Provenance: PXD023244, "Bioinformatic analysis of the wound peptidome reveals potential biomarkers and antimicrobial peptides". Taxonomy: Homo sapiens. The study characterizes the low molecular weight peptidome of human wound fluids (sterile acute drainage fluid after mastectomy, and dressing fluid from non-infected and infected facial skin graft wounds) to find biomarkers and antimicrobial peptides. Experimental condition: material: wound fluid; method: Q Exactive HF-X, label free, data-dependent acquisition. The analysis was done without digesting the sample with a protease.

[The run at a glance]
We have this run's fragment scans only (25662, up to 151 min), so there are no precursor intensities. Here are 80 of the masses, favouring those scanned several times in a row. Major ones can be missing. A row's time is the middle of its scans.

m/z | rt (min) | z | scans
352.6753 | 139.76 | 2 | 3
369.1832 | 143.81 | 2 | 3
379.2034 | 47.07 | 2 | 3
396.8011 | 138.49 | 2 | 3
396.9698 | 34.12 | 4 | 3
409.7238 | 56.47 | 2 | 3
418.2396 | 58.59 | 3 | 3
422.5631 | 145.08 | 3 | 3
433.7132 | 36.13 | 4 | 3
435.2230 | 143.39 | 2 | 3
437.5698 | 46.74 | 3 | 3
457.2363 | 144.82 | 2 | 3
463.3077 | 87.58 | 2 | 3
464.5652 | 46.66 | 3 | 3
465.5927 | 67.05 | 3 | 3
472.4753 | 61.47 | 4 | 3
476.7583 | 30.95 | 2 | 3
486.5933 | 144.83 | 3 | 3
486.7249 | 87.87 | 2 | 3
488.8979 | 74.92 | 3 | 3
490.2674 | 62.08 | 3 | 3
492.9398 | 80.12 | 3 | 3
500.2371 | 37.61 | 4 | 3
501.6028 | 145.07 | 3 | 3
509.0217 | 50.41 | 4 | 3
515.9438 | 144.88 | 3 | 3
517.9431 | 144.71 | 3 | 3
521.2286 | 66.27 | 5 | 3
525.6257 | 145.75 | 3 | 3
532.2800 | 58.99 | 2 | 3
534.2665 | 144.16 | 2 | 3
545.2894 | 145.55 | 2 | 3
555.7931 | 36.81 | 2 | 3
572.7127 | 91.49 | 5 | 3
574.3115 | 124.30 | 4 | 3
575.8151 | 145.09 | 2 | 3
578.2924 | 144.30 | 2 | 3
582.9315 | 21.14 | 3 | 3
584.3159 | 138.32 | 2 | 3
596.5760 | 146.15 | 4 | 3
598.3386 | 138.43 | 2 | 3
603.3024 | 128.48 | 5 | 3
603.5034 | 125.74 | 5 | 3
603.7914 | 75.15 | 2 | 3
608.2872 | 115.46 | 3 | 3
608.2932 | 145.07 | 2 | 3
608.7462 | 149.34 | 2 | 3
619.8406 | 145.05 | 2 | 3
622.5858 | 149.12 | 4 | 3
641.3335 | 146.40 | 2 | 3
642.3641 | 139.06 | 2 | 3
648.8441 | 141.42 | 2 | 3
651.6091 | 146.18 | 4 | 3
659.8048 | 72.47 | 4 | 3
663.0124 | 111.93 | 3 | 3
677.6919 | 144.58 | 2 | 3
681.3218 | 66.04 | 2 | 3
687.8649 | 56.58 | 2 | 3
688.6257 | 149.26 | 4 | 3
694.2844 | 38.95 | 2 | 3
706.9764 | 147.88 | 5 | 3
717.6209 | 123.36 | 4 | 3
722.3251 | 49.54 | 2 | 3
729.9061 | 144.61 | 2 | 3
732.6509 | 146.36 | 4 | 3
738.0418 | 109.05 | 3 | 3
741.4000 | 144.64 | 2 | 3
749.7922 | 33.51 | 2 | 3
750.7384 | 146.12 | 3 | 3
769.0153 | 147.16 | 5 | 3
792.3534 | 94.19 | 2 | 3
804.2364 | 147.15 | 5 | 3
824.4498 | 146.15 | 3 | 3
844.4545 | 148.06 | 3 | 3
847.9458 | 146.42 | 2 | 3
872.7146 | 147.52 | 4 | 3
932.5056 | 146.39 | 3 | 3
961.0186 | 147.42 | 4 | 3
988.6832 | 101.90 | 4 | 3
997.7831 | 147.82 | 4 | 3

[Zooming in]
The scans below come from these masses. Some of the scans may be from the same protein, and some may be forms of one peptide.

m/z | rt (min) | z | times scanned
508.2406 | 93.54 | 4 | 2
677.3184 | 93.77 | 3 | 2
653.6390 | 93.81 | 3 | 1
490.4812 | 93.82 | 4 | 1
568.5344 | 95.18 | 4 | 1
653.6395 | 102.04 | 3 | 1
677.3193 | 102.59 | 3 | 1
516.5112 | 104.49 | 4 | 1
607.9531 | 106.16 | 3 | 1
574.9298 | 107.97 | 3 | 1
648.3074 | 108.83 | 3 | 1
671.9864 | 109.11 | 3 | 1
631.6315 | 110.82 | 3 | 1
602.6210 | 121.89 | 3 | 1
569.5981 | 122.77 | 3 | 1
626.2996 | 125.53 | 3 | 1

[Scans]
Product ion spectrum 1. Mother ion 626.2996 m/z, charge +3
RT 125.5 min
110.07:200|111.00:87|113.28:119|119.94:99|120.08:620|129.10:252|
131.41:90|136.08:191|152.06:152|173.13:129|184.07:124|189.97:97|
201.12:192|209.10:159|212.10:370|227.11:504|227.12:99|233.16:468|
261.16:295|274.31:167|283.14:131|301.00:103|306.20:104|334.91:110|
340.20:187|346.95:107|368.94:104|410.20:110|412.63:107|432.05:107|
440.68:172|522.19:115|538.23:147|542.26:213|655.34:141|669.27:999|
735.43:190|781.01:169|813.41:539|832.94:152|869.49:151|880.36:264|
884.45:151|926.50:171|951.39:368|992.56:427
Ion assignments: [(110.07, "Imm-H"), (173.13, "internal LS-CO"), (201.12, "internal LS"), (209.10, "b2"), (212.10, "b4^2"), (227.11, "y2"), (283.14, "internal PNA"), (340.20, "y3"), (440.68, "b8^2"), (538.23, "b5"), (542.26, "y5"), (655.34, "y6"), (669.27, "b6"), (813.41, "y8"), (880.36, "b8"), (926.50, "y9"), (951.39, "b9")]
ID: AHVDDMPNALSALSDLHA, confident, 99%

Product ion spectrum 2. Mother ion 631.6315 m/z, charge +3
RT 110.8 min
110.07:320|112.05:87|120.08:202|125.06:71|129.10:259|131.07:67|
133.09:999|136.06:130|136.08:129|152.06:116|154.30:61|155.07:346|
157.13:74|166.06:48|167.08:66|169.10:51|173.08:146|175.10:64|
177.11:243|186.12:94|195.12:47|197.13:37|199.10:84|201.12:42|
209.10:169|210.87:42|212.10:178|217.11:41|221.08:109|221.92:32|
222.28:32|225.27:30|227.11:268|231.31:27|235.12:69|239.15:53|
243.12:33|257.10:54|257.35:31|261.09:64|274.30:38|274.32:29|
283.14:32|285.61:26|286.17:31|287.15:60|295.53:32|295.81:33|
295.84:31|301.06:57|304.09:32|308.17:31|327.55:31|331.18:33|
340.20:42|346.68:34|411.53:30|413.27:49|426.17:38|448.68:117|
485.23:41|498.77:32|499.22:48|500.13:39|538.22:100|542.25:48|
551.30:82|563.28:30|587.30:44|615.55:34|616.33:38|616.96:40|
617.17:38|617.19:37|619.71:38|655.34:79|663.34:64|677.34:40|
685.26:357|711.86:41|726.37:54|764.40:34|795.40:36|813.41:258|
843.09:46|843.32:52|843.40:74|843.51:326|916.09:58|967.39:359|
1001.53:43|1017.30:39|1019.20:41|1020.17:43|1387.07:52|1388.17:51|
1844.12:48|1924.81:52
Against scan 1, the neutral mass is about 16.00 Da heavier. Recurring here: scan 1's b2, b4^2, b5, y2, y3, y5, y6 and y8. Shifted by that mass, divided by the ion's charge: scan 1's b6 to 685.26, b8^2 to 448.68, b9 to 967.39.
Ion assignments: [(110.07, "Imm-H"), (209.10, "b2"), (212.10, "b4^2"), (227.11, "y2"), (283.14, "internal PNA"), (308.17, "b3"), (340.20, "y3"), (448.68, "b8^2"), (538.22, "b5"), (542.25, "y5"), (655.34, "y6"), (685.26, "b6"), (726.37, "y7"), (795.40, "y8-H2O"), (813.41, "y8"), (967.39, "b9")]
ID: AHVDDM(ox)PNALSALSDLHA, confident, 99%

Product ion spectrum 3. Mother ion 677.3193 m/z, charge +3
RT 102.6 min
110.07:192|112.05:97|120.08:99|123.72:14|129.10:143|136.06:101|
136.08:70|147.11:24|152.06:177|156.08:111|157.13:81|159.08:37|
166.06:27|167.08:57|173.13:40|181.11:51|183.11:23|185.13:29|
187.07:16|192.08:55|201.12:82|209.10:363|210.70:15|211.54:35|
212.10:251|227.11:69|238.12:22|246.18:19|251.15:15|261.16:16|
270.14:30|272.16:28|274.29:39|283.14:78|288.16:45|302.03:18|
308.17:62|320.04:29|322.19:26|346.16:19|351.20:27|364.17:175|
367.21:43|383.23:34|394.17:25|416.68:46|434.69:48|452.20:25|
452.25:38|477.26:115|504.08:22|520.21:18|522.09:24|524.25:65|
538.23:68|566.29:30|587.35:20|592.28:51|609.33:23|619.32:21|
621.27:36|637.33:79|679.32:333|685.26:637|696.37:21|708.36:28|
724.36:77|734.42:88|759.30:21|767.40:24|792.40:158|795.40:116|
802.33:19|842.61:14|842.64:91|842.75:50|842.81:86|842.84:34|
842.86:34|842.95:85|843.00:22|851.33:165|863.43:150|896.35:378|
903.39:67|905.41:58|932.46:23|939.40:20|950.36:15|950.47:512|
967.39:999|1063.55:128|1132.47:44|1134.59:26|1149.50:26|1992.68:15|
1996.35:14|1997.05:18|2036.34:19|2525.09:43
Against scan 2, this peptide measures about 137.06 Da heavier. The peaks in common include scan 2's b2, b3, b4^2, b5, b6 and b9. Shifted by that mass: scan 2's y2 to 364.17 (y3 here), y3 to 477.26 (y4 here), y5 to 679.32 (y6 here), y6 to 792.40 (y7 here), y7 to 863.43 (y8 here).
Ion assignments: [(110.07, "Imm-H"), (156.08, "y1"), (157.13, "internal AL-CO"), (159.08, "internal SA"), (173.13, "internal LS-CO"), (181.11, "a2"), (183.11, "internal LS-H2O"), (185.13, "internal AL"), (201.12, "internal LS"), (209.10, "b2"), (212.10, "b4^2"), (227.11, "y2"), (251.15, "internal LH"), (272.16, "internal ALS"), (283.14, "internal PNA"), (308.17, "b3"), (322.19, "internal LHA"), (346.16, "y3-H2O"), (364.17, "y3"), (477.26, "y4"), (520.21, "b5-H2O"), (538.23, "b5"), (592.28, "y5"), (621.27, "b6-CH4SO"), (679.32, "y6"), (685.26, "b6"), (792.40, "y7"), (863.43, "y8"), (896.35, "b8"), (903.39, "b9-CH4SO"), (932.46, "y9-H2O"), (939.40, "a9"), (950.36, "b9-NH3"), (950.47, "y9"), (967.39, "b9"), (1063.55, "y10"), (1134.59, "y11"), (1149.50, "b11-H2O")]
ID: AHVDDM(ox)PNALSALSDLHAH, confident, 99%

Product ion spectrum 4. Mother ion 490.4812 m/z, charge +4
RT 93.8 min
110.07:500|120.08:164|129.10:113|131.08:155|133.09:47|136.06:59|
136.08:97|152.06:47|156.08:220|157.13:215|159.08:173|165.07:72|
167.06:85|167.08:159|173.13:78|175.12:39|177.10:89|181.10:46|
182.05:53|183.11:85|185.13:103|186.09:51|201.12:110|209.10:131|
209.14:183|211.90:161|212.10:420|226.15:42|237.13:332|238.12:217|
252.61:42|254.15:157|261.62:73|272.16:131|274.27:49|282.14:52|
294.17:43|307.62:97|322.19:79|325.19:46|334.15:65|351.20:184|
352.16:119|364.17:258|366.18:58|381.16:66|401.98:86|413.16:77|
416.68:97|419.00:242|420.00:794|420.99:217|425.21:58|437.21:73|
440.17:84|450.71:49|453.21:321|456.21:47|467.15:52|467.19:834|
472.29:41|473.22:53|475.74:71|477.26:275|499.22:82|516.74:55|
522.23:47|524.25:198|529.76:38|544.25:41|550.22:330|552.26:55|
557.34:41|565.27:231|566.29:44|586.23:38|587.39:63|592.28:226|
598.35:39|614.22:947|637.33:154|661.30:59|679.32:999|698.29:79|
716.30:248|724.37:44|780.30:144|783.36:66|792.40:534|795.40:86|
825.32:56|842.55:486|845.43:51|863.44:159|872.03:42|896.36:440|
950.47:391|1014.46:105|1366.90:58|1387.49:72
Compared with scan 3, the neutral mass is about 71.04 Da lighter. Shared peaks include that scan's y1, y3, y4, y5, y6, y7, y8 and y9. Moved by the same mass: scan 3's b3 to 237.13 (b2 here), b5 to 467.19 (b4 here), b6 to 614.22 (b5 here), b8 to 825.32 (b7 here), b9 to 896.36 (b8 here).
Ion assignments: [(110.07, "Imm-H"), (131.08, "internal SA-CO"), (156.08, "y1"), (157.13, "internal AL-CO"), (159.08, "internal SA"), (173.13, "internal LS-CO"), (183.11, "internal LS-H2O"), (185.13, "internal AL"), (186.09, "internal NA"), (201.12, "internal LS"), (209.10, "y2-H2O"), (209.14, "a2"), (212.10, "internal PN"), (237.13, "b2"), (254.15, "internal ALS-H2O"), (272.16, "internal ALS"), (307.62, "b5^2"), (322.19, "internal LHA"), (334.15, "b3-H2O"), (352.16, "b3"), (364.17, "y3"), (366.18, "internal DLH"), (413.16, "b7^2"), (437.21, "internal DLHA"), (440.17, "b8-NH3^2"), (453.21, "internal SDLH"), (467.19, "b4"), (475.74, "y9^2"), (477.26, "y4"), (550.22, "b5-CH4SO"), (586.23, "a5"), (592.28, "y5"), (614.22, "b5"), (661.30, "y6-H2O"), (679.32, "y6"), (792.40, "y7"), (825.32, "b7"), (845.43, "y8-H2O"), (863.44, "y8"), (896.36, "b8"), (950.47, "y9")]
ID: HVDDM(ox)PNALSALSDLHAH, confident, 99%

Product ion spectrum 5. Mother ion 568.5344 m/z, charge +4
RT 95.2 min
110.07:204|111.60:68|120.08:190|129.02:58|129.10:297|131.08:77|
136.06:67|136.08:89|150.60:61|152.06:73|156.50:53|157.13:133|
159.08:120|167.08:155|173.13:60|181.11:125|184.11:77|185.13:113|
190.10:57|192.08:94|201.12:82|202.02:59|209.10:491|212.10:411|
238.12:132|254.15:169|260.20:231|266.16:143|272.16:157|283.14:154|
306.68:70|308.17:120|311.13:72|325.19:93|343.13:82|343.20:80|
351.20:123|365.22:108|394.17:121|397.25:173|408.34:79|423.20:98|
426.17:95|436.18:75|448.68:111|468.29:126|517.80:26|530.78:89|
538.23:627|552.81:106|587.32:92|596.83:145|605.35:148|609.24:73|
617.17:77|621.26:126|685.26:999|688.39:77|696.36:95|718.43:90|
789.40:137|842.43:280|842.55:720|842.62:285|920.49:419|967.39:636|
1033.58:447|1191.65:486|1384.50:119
Compared with scan 3, this peptide measures about 241.17 Da heavier. The peaks in common include that scan's b2, b3, b4^2, b5, b6 and b9. Moved by the same mass: that scan's y1 to 397.25 (y3 here), y2 to 468.29 (y4 here), y3 to 605.35 (y5 here), y4 to 718.43 (y6 here), y6 to 920.49 (y8 here).
Ion assignments: [(110.07, "Imm-H"), (131.08, "internal SA-CO"), (157.13, "internal AL-CO"), (159.08, "internal SA"), (173.13, "internal LS-CO"), (181.11, "a2"), (185.13, "internal AL"), (201.12, "internal LS"), (209.10, "b2"), (212.10, "b4^2"), (254.15, "internal ALS-H2O"), (260.20, "y2"), (266.16, "internal HK"), (272.16, "internal ALS"), (283.14, "internal PNA"), (308.17, "b3"), (343.13, "b6^2"), (343.20, "internal ALSA"), (397.25, "y3"), (423.20, "b4"), (448.68, "b8^2"), (468.29, "y4"), (538.23, "b5"), (552.81, "y10^2"), (587.32, "y11-H2O^2"), (605.35, "y5"), (621.26, "b6-CH4SO"), (685.26, "b6"), (688.39, "y13^2"), (718.43, "y6"), (920.49, "y8"), (967.39, "b9"), (1033.58, "y9"), (1191.65, "y11")]
ID: AHVDDM(ox)PNALSALSDLHAHKL, confident, 99%

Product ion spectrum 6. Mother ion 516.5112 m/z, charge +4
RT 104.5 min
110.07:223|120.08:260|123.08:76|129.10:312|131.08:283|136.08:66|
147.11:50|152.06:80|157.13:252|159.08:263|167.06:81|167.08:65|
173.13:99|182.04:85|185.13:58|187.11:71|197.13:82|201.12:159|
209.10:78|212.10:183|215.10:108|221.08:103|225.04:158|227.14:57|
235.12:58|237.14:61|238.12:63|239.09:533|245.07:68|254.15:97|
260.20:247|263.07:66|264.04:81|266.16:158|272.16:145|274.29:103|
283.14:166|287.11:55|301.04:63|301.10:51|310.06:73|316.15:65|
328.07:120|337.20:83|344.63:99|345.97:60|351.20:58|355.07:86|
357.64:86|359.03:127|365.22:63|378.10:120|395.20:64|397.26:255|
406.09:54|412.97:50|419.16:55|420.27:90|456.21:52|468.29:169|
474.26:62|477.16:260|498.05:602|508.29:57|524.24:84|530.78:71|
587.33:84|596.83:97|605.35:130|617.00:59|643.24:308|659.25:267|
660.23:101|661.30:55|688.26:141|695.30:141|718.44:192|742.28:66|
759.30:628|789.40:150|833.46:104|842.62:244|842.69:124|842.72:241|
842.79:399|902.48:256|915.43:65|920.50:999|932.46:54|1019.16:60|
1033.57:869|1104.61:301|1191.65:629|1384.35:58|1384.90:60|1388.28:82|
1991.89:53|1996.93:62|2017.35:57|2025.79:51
Compared with scan 5, the neutral mass is about 208.09 Da lighter. Shared peaks include that scan's y2, y3, y4, y5, y6, y8, y9 and y11. Moved by the same mass: that scan's b4 to 215.10 (b2 here), b6 to 477.16 (b4 here), b9 to 759.30 (b7 here).
Ion assignments: [(110.07, "Imm-H"), (187.11, "a2"), (215.10, "b2"), (254.15, "internal ALS-H2O"), (260.20, "y2"), (272.16, "internal ALS"), (283.14, "internal PNA"), (316.15, "internal LSD"), (337.20, "internal AHK"), (351.20, "y6-NH3^2"), (378.10, "internal DDM(ox)"), (397.26, "y3"), (468.29, "y4"), (474.26, "internal HAHK"), (477.16, "b4"), (508.29, "y9-H2O^2"), (587.33, "y11-H2O^2"), (605.35, "y5"), (688.26, "b6"), (695.30, "b7-CH4SO"), (718.44, "y6"), (742.28, "b7-NH3"), (759.30, "b7"), (833.46, "y7"), (902.48, "y8-H2O"), (920.50, "y8"), (1033.57, "y9"), (1104.61, "y10"), (1191.65, "y11")]
ID: VDDM(ox)PNALSALSDLHAHKL, confident, 99%

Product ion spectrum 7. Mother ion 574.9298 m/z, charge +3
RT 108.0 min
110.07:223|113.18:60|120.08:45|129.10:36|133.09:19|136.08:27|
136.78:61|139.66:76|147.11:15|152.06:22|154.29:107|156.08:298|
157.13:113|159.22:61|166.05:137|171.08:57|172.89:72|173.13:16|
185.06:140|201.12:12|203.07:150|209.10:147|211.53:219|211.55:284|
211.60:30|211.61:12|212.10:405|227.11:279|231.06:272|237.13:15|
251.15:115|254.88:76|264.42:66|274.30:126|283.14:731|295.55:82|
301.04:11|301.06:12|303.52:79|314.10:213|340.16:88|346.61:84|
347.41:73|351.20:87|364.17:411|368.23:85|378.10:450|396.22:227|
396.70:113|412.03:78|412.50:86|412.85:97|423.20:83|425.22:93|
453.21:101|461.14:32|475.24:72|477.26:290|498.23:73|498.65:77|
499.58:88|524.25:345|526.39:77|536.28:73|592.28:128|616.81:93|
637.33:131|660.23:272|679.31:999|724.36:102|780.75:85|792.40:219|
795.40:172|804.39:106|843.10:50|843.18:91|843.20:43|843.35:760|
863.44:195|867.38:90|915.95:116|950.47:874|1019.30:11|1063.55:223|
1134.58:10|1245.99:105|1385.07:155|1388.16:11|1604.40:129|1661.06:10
Compared with scan 4, the neutral mass is about 236.13 Da lighter. The peaks in common include scan 4's y1, y3, y4, y5, y6, y7, y8 and y9. Shifted by that mass: scan 4's b4 to 231.06 (b2 here), b5 to 378.10 (b3 here), b8 to 660.23 (b6 here).
Ion assignments: [(110.07, "Imm-H"), (156.08, "y1"), (173.13, "internal LS-CO"), (201.12, "internal LS"), (203.07, "a2"), (209.10, "y2-H2O"), (212.10, "internal PN"), (227.11, "y2"), (231.06, "b2"), (251.15, "internal LH"), (283.14, "internal PNA"), (314.10, "b3-CH4SO"), (340.16, "y6^2"), (364.17, "y3"), (378.10, "b3"), (396.22, "internal PNAL"), (396.70, "y7^2"), (453.21, "internal SDLH"), (477.26, "y4"), (592.28, "y5"), (660.23, "b6"), (679.31, "y6"), (792.40, "y7"), (863.44, "y8"), (867.38, "b9-CH4SO"), (950.47, "y9"), (1063.55, "y10"), (1134.58, "y11")]
ID: DDM(ox)PNALSALSDLHAH, confident, 99%

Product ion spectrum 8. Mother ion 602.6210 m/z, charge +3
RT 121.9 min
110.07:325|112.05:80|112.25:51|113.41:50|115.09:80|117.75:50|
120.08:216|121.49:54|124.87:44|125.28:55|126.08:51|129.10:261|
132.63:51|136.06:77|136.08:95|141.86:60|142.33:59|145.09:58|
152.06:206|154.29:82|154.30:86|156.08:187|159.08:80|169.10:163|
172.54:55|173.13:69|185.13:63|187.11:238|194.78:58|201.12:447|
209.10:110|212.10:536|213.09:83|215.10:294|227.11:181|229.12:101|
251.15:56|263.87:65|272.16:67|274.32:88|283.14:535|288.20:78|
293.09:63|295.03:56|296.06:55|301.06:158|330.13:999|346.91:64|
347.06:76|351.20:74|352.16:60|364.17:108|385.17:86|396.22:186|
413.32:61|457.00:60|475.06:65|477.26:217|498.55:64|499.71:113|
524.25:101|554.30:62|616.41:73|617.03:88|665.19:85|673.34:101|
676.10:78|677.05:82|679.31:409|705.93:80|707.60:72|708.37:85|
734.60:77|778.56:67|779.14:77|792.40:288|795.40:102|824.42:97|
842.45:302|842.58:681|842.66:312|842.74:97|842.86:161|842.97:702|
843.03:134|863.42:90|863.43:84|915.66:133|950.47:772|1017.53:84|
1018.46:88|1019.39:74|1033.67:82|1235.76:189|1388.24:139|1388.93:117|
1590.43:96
Relative to scan 7, this peptide measures about 83.07 Da heavier. The peaks in common include that scan's y1, y2, y3, y4, y6, y7, y8 and y9.
Ion assignments: [(110.07, "Imm-H"), (156.08, "y1"), (187.11, "a2"), (209.10, "y2-H2O"), (215.10, "b2"), (227.11, "y2"), (272.16, "internal ALS"), (283.14, "internal PNA"), (330.13, "b3"), (364.17, "y3"), (396.22, "internal PNAL"), (477.26, "y4"), (673.34, "y13^2"), (679.31, "y6"), (792.40, "y7"), (863.43, "y8"), (950.47, "y9")]
ID: VDDMPNALSALSDLHAH, confident, 99%

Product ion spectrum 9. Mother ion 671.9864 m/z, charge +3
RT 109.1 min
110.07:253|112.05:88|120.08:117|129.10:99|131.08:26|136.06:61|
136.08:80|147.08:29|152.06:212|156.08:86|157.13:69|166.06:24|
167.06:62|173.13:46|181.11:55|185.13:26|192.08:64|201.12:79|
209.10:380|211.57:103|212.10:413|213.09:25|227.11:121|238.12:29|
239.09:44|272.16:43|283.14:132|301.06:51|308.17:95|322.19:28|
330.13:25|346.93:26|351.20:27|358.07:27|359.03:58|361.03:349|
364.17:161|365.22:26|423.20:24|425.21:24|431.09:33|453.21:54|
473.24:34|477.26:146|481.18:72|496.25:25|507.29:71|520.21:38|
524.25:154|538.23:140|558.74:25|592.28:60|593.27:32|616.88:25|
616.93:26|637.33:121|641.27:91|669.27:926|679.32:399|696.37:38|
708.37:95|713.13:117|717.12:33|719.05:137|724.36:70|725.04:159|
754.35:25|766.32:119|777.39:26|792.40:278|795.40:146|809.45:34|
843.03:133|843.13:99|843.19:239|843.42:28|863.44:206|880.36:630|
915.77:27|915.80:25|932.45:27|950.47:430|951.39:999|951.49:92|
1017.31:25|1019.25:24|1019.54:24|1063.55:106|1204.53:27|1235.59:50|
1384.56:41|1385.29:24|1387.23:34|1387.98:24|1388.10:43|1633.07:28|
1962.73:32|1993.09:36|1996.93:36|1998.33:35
Compared with scan 3, this peptide measures about 16.00 Da lighter. The peaks in common include scan 3's y3, y4, y5, y6, y7, y8, y9 and y10. Moved by the same mass: scan 3's b6 to 669.27, b8 to 880.36.
Ion assignments: [(110.07, "Imm-H"), (156.08, "y1"), (157.13, "internal AL-CO"), (173.13, "internal LS-CO"), (181.11, "a2"), (185.13, "internal AL"), (201.12, "internal LS"), (209.10, "b2"), (212.10, "b4^2"), (227.11, "y2"), (272.16, "internal ALS"), (283.14, "internal PNA"), (308.17, "b3"), (322.19, "internal LHA"), (330.13, "internal VDD"), (364.17, "y3"), (423.20, "b4"), (453.21, "internal SDLH"), (477.26, "y4"), (520.21, "b5-H2O"), (538.23, "b5"), (592.28, "y5"), (641.27, "a6"), (669.27, "b6"), (679.32, "y6"), (766.32, "b7"), (792.40, "y7"), (863.44, "y8"), (880.36, "b8"), (932.45, "y9-H2O"), (950.47, "y9"), (1063.55, "y10")]
ID: AHVDDMPNALSALSDLHAH, confident, 99%

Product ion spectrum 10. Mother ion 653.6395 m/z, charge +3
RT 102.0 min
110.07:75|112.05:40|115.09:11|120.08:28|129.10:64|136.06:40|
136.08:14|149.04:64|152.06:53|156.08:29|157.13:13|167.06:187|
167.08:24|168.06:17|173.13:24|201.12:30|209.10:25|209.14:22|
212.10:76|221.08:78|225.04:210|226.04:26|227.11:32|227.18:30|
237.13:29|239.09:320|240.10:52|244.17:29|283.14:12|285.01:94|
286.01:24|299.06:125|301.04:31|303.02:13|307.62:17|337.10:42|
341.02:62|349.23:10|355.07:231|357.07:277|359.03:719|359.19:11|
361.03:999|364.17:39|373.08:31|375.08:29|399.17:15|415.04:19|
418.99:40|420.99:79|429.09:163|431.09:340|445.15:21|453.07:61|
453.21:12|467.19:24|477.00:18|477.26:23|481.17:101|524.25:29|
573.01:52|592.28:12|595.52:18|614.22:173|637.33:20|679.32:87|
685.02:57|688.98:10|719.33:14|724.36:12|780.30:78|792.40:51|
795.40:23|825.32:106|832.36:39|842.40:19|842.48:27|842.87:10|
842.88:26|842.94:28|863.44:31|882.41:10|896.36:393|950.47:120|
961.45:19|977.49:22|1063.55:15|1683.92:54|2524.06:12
The same neutral mass as scan 4, in a different charge state, but 8 min later. The peaks in common include that scan's y1, y3, y4, y5, y6, y7, y8 and y9.
Ion assignments: [(110.07, "Imm-H"), (156.08, "y1"), (209.10, "y2-H2O"), (209.14, "a2"), (227.11, "y2"), (237.13, "b2"), (307.62, "b5^2"), (364.17, "y3"), (467.19, "b4"), (477.26, "y4"), (592.28, "y5"), (614.22, "b5"), (679.32, "y6"), (792.40, "y7"), (825.32, "b7"), (832.36, "b8-CH4SO"), (863.44, "y8"), (896.36, "b8"), (950.47, "y9"), (1063.55, "y10")]
ID: HVDDM(ox)PNALSALSDLHAH, confident, 99%

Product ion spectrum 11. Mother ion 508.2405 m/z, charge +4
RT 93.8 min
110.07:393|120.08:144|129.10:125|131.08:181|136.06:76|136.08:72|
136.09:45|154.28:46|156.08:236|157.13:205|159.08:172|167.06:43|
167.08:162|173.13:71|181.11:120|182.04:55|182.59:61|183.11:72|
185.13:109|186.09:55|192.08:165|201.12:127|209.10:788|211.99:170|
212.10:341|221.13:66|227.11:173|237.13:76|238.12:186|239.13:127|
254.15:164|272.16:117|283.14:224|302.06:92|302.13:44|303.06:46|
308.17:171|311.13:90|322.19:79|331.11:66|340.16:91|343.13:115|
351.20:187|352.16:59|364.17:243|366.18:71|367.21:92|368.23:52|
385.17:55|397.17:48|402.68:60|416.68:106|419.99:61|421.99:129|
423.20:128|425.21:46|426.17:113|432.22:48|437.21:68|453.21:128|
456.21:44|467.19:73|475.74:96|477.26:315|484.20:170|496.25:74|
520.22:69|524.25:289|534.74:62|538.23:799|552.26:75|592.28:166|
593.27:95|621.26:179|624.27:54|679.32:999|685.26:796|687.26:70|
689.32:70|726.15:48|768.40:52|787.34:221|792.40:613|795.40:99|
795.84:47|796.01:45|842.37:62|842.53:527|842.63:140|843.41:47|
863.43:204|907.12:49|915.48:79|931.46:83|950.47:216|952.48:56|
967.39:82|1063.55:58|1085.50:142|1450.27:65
Same neutral mass as scan 3, at another charge, but 9 min earlier. Shared peaks include that scan's y3, y4, y5, y6, y7, y8, y9 and y10.
Ion assignments: [(110.07, "Imm-H"), (131.08, "internal SA-CO"), (156.08, "y1"), (157.13, "internal AL-CO"), (159.08, "internal SA"), (173.13, "internal LS-CO"), (181.11, "a2"), (182.59, "y3^2"), (183.11, "internal LS-H2O"), (185.13, "internal AL"), (186.09, "internal NA"), (201.12, "internal LS"), (209.10, "b2"), (212.10, "b4^2"), (227.11, "y2"), (237.13, "internal HV"), (239.13, "y4^2"), (254.15, "internal ALS-H2O"), (272.16, "internal ALS"), (283.14, "internal PNA"), (308.17, "b3"), (322.19, "internal LHA"), (340.16, "y6^2"), (343.13, "b6^2"), (352.16, "internal HVD"), (364.17, "y3"), (366.18, "internal DLH"), (423.20, "b4"), (432.22, "y8^2"), (437.21, "internal DLHA"), (453.21, "internal SDLH"), (467.19, "internal HVDD"), (475.74, "y9^2"), (477.26, "y4"), (484.20, "b9^2"), (520.22, "b5-H2O"), (538.23, "b5"), (592.28, "y5"), (621.26, "b6-CH4SO"), (679.32, "y6"), (685.26, "b6"), (792.40, "y7"), (863.43, "y8"), (950.47, "y9"), (967.39, "b9"), (1063.55, "y10")]
ID: AHVDDM(ox)PNALSALSDLHAH, confident, 99%

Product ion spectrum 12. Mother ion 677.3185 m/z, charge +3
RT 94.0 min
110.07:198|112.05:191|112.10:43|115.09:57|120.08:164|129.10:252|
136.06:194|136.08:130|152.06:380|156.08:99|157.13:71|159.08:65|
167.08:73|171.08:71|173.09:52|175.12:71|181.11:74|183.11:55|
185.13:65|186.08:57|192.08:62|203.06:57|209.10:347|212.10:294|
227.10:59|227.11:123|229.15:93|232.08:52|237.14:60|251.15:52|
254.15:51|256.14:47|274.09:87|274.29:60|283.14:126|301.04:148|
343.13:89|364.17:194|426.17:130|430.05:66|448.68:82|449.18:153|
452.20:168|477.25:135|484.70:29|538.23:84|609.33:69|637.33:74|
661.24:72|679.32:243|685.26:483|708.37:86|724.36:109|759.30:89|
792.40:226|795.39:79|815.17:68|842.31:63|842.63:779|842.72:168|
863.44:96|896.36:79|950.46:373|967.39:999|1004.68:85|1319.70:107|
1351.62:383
Same neutral mass as scan 11, at another charge and at about the same time. Recurring here: that scan's y1, y2, y3, y4, y6, y7, y8 and y9.
Ion assignments: [(110.07, "Imm-H"), (156.08, "y1"), (157.13, "internal AL-CO"), (159.08, "internal SA"), (181.11, "a2"), (185.13, "internal AL"), (203.06, "internal SD"), (209.10, "b2"), (212.10, "b4^2"), (227.11, "y2"), (237.14, "internal HV"), (251.15, "internal LH"), (283.14, "internal PNA"), (343.13, "b6^2"), (364.17, "y3"), (448.68, "b8^2"), (477.25, "y4"), (538.23, "b5"), (679.32, "y6"), (685.26, "b6"), (792.40, "y7"), (863.44, "y8"), (896.36, "b8"), (950.46, "y9"), (967.39, "b9"), (1351.62, "b13")]
ID: AHVDDM(ox)PNALSALSDLHAH, confident, 99%

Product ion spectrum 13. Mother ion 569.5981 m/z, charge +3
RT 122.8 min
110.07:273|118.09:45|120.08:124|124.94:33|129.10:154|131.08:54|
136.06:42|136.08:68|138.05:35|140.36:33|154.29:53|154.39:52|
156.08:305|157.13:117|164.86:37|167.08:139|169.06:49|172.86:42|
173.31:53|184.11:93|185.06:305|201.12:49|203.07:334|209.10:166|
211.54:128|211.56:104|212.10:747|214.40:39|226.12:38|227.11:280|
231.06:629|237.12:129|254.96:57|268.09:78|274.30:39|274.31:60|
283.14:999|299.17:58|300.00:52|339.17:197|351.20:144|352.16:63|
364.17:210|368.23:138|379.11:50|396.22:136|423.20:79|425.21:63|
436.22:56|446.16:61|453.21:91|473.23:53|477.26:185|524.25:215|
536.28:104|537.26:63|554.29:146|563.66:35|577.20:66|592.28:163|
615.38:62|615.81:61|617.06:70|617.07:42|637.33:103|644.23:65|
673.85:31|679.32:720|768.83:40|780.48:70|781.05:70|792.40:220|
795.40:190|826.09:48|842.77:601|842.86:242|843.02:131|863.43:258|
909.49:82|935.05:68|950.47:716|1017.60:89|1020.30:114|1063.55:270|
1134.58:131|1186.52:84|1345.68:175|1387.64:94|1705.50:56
Compared with scan 7, this peptide measures about 16.00 Da lighter. The peaks in common include scan 7's y4, y5, y6, y7, y8, y9, y10 and y11. Shifted by that mass: scan 7's b6 to 644.23.
Ion assignments: [(110.07, "Imm-H"), (156.08, "y1"), (203.07, "a2"), (209.10, "y2-H2O"), (227.11, "y2"), (231.06, "b2"), (283.14, "internal PNA"), (299.17, "internal NAL"), (364.17, "y3"), (396.22, "internal PNAL"), (453.21, "internal SDLH"), (477.26, "y4"), (554.29, "internal PNALSA"), (592.28, "y5"), (615.81, "y12-H2O^2"), (644.23, "b6"), (679.32, "y6"), (792.40, "y7"), (863.43, "y8"), (950.47, "y9"), (1063.55, "y10"), (1134.58, "y11"), (1345.68, "y13")]
ID: DDMPNALSALSDLHAH, confident, 99%

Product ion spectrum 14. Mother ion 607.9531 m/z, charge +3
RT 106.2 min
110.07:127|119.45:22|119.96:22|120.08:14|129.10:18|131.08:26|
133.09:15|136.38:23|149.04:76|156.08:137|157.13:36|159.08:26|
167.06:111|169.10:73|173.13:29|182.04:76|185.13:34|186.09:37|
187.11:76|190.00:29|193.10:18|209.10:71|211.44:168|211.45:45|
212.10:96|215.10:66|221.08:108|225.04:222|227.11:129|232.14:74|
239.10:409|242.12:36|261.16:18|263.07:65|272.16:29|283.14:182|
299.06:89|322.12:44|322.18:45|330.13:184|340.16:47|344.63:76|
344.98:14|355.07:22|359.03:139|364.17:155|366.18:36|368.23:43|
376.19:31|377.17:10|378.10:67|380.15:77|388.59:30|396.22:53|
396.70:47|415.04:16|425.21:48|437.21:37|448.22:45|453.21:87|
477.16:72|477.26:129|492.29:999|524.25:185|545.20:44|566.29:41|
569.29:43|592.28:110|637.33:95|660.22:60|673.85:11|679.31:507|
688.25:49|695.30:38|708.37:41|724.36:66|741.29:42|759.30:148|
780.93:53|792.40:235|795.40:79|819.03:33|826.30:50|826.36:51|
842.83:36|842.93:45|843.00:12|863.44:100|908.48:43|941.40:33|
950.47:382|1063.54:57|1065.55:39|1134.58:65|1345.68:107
Relative to scan 8, the neutral mass is about 16.00 Da heavier. Recurring here: that scan's y1, y2, y3, y4, y6, y7, y8 and y9.
Ion assignments: [(110.07, "Imm-H"), (156.08, "y1"), (187.11, "a2"), (209.10, "y2-H2O"), (215.10, "b2"), (227.11, "y2"), (272.16, "internal ALS"), (283.14, "internal PNA"), (322.18, "internal LHA"), (330.13, "b3"), (340.16, "y6^2"), (364.17, "y3"), (366.18, "internal DLH"), (378.10, "internal DDM(ox)"), (396.22, "internal PNAL"), (396.70, "y7^2"), (437.21, "internal DLHA"), (453.21, "internal SDLH"), (477.16, "b4"), (477.26, "y4"), (592.28, "y5"), (679.31, "y6"), (688.25, "b6"), (695.30, "b7-CH4SO"), (741.29, "b7-H2O"), (759.30, "b7"), (792.40, "y7"), (863.44, "y8"), (941.40, "b9-H2O"), (950.47, "y9"), (1063.54, "y10"), (1134.58, "y11"), (1345.68, "y13")]
ID: VDDM(ox)PNALSALSDLHAH, confident, 99%

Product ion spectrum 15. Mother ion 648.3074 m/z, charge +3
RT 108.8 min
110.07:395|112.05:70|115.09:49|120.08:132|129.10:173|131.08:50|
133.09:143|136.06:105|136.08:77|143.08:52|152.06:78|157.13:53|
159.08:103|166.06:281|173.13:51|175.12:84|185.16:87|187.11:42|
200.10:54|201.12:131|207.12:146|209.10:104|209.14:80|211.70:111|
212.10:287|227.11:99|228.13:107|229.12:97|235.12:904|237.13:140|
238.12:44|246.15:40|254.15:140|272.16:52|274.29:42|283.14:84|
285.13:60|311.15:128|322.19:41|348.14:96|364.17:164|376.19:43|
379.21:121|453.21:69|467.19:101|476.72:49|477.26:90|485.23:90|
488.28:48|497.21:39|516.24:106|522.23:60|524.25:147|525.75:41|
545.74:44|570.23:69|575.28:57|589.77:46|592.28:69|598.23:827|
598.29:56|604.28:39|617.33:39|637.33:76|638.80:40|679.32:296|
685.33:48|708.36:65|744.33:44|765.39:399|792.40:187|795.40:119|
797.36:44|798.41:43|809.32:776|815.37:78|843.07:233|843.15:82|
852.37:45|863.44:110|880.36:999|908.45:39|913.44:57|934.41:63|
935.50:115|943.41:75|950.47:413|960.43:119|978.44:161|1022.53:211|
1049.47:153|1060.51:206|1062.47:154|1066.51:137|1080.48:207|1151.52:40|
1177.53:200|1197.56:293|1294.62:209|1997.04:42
Relative to scan 4, this peptide measures about 16.00 Da lighter. Shared peaks include that scan's b4, y3, y4, y5, y6, y7, y8 and y9. Shifted by that mass: that scan's b5 to 598.23, b7 to 809.32, b8 to 880.36.
Ion assignments: [(110.07, "Imm-H"), (209.10, "y2-H2O"), (209.14, "a2"), (227.11, "y2"), (237.13, "b2"), (283.14, "internal PNA"), (348.14, "b6^2"), (364.17, "y3"), (453.21, "internal SDLH"), (467.19, "b4"), (477.26, "y4"), (570.23, "a5"), (592.28, "y5"), (598.23, "b5"), (679.32, "y6"), (792.40, "y7"), (809.32, "b7"), (852.37, "a8"), (863.44, "y8"), (880.36, "b8"), (950.47, "y9"), (1062.47, "b10-H2O"), (1080.48, "b10"), (1151.52, "b11")]
ID: HVDDMPNALSALSDLHAH, confident, 99%
Apparently also in the isolation window: GTLSGIGTLDGFR, charge 2, m/z 647.34; its peaks: b2 159.08, y1 175.12, b3 272.16, y2 322.19, y3 379.21, y6 708.36, y7 765.39, y9 935.50, y10 1022.53

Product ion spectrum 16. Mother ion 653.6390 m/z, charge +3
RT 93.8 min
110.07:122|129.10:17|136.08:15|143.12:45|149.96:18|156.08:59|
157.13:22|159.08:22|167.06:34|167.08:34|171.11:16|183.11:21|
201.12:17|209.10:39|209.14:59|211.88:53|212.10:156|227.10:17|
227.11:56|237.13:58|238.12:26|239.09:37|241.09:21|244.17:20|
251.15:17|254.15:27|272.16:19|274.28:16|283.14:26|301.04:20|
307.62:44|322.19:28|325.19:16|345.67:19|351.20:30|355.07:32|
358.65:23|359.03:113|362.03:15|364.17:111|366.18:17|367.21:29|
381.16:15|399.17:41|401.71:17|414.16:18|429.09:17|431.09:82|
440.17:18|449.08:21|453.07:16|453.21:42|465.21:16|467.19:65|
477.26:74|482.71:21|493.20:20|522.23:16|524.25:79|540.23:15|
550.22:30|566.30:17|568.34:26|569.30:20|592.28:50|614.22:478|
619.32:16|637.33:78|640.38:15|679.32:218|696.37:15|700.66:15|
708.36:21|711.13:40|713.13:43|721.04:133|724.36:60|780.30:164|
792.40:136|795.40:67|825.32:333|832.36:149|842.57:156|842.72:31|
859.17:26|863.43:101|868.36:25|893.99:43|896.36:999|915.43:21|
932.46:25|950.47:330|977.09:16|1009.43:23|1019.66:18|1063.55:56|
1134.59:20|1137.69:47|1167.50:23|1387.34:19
The same neutral mass as scan 4, in a different charge state and at about the same time. Shared peaks include that scan's y1, y3, y4, y5, y6, y7, y8 and y9.
Ion assignments: [(110.07, "Imm-H"), (156.08, "y1"), (159.08, "internal SA"), (183.11, "internal LS-H2O"), (201.12, "internal LS"), (209.10, "y2-H2O"), (209.14, "a2"), (212.10, "internal PN"), (227.11, "y2"), (237.13, "b2"), (251.15, "internal LH"), (254.15, "internal ALS-H2O"), (272.16, "internal ALS"), (283.14, "internal PNA"), (307.62, "b5^2"), (322.19, "internal LHA"), (364.17, "y3"), (366.18, "internal DLH"), (440.17, "b8-NH3^2"), (453.21, "internal SDLH"), (467.19, "b4"), (477.26, "y4"), (540.23, "b10-NH3^2"), (550.22, "b5-CH4SO"), (592.28, "y5"), (614.22, "b5"), (679.32, "y6"), (792.40, "y7"), (825.32, "b7"), (832.36, "b8-CH4SO"), (863.43, "y8"), (868.36, "a8"), (896.36, "b8"), (932.46, "y9-H2O"), (950.47, "y9"), (1009.43, "b9"), (1063.55, "y10"), (1134.59, "y11"), (1167.50, "b11")]
ID: HVDDM(ox)PNALSALSDLHAH, confident, 99%

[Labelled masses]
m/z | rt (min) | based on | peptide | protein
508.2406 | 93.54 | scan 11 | AHVDDM(ox)PNALSALSDLHAH | HBA1 (or a close relative)
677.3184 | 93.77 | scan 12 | AHVDDM(ox)PNALSALSDLHAH | HBA1 (or a close relative)
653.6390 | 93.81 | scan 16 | HVDDM(ox)PNALSALSDLHAH | HBA1 (or a close relative)
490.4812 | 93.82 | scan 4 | HVDDM(ox)PNALSALSDLHAH | HBA1 (or a close relative)
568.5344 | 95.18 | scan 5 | AHVDDM(ox)PNALSALSDLHAHKL | HBA1 (or a close relative)
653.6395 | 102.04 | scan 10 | HVDDM(ox)PNALSALSDLHAH | HBA1 (or a close relative)
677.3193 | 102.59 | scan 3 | AHVDDM(ox)PNALSALSDLHAH | HBA1 (or a close relative)
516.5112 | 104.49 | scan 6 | VDDM(ox)PNALSALSDLHAHKL | HBA1 (or a close relative)
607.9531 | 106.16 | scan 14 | VDDM(ox)PNALSALSDLHAH | HBA1 (or a close relative)
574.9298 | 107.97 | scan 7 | DDM(ox)PNALSALSDLHAH | HBA1 (or a close relative)
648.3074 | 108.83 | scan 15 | HVDDMPNALSALSDLHAH | HBA1 (or a close relative)
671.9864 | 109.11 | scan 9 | AHVDDMPNALSALSDLHAH | HBA1 (or a close relative)
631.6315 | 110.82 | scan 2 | AHVDDM(ox)PNALSALSDLHA | HBA1 (or a close relative)
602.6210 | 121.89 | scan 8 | VDDMPNALSALSDLHAH | HBA1 (or a close relative)
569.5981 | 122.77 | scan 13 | DDMPNALSALSDLHAH | HBA1 (or a close relative)
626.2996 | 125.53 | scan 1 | AHVDDMPNALSALSDLHA | HBA1 (or a close relative)

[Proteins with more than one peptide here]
- Scans 1, 2, 3, 4, 5, 6, 7, 8, 9, 10, 11, 12, 13, 14, 15 and 16: 7 peptides of Hemoglobin subunit alpha (HBA1, P69905). These scans cover residues 72-92 of its 142 residues.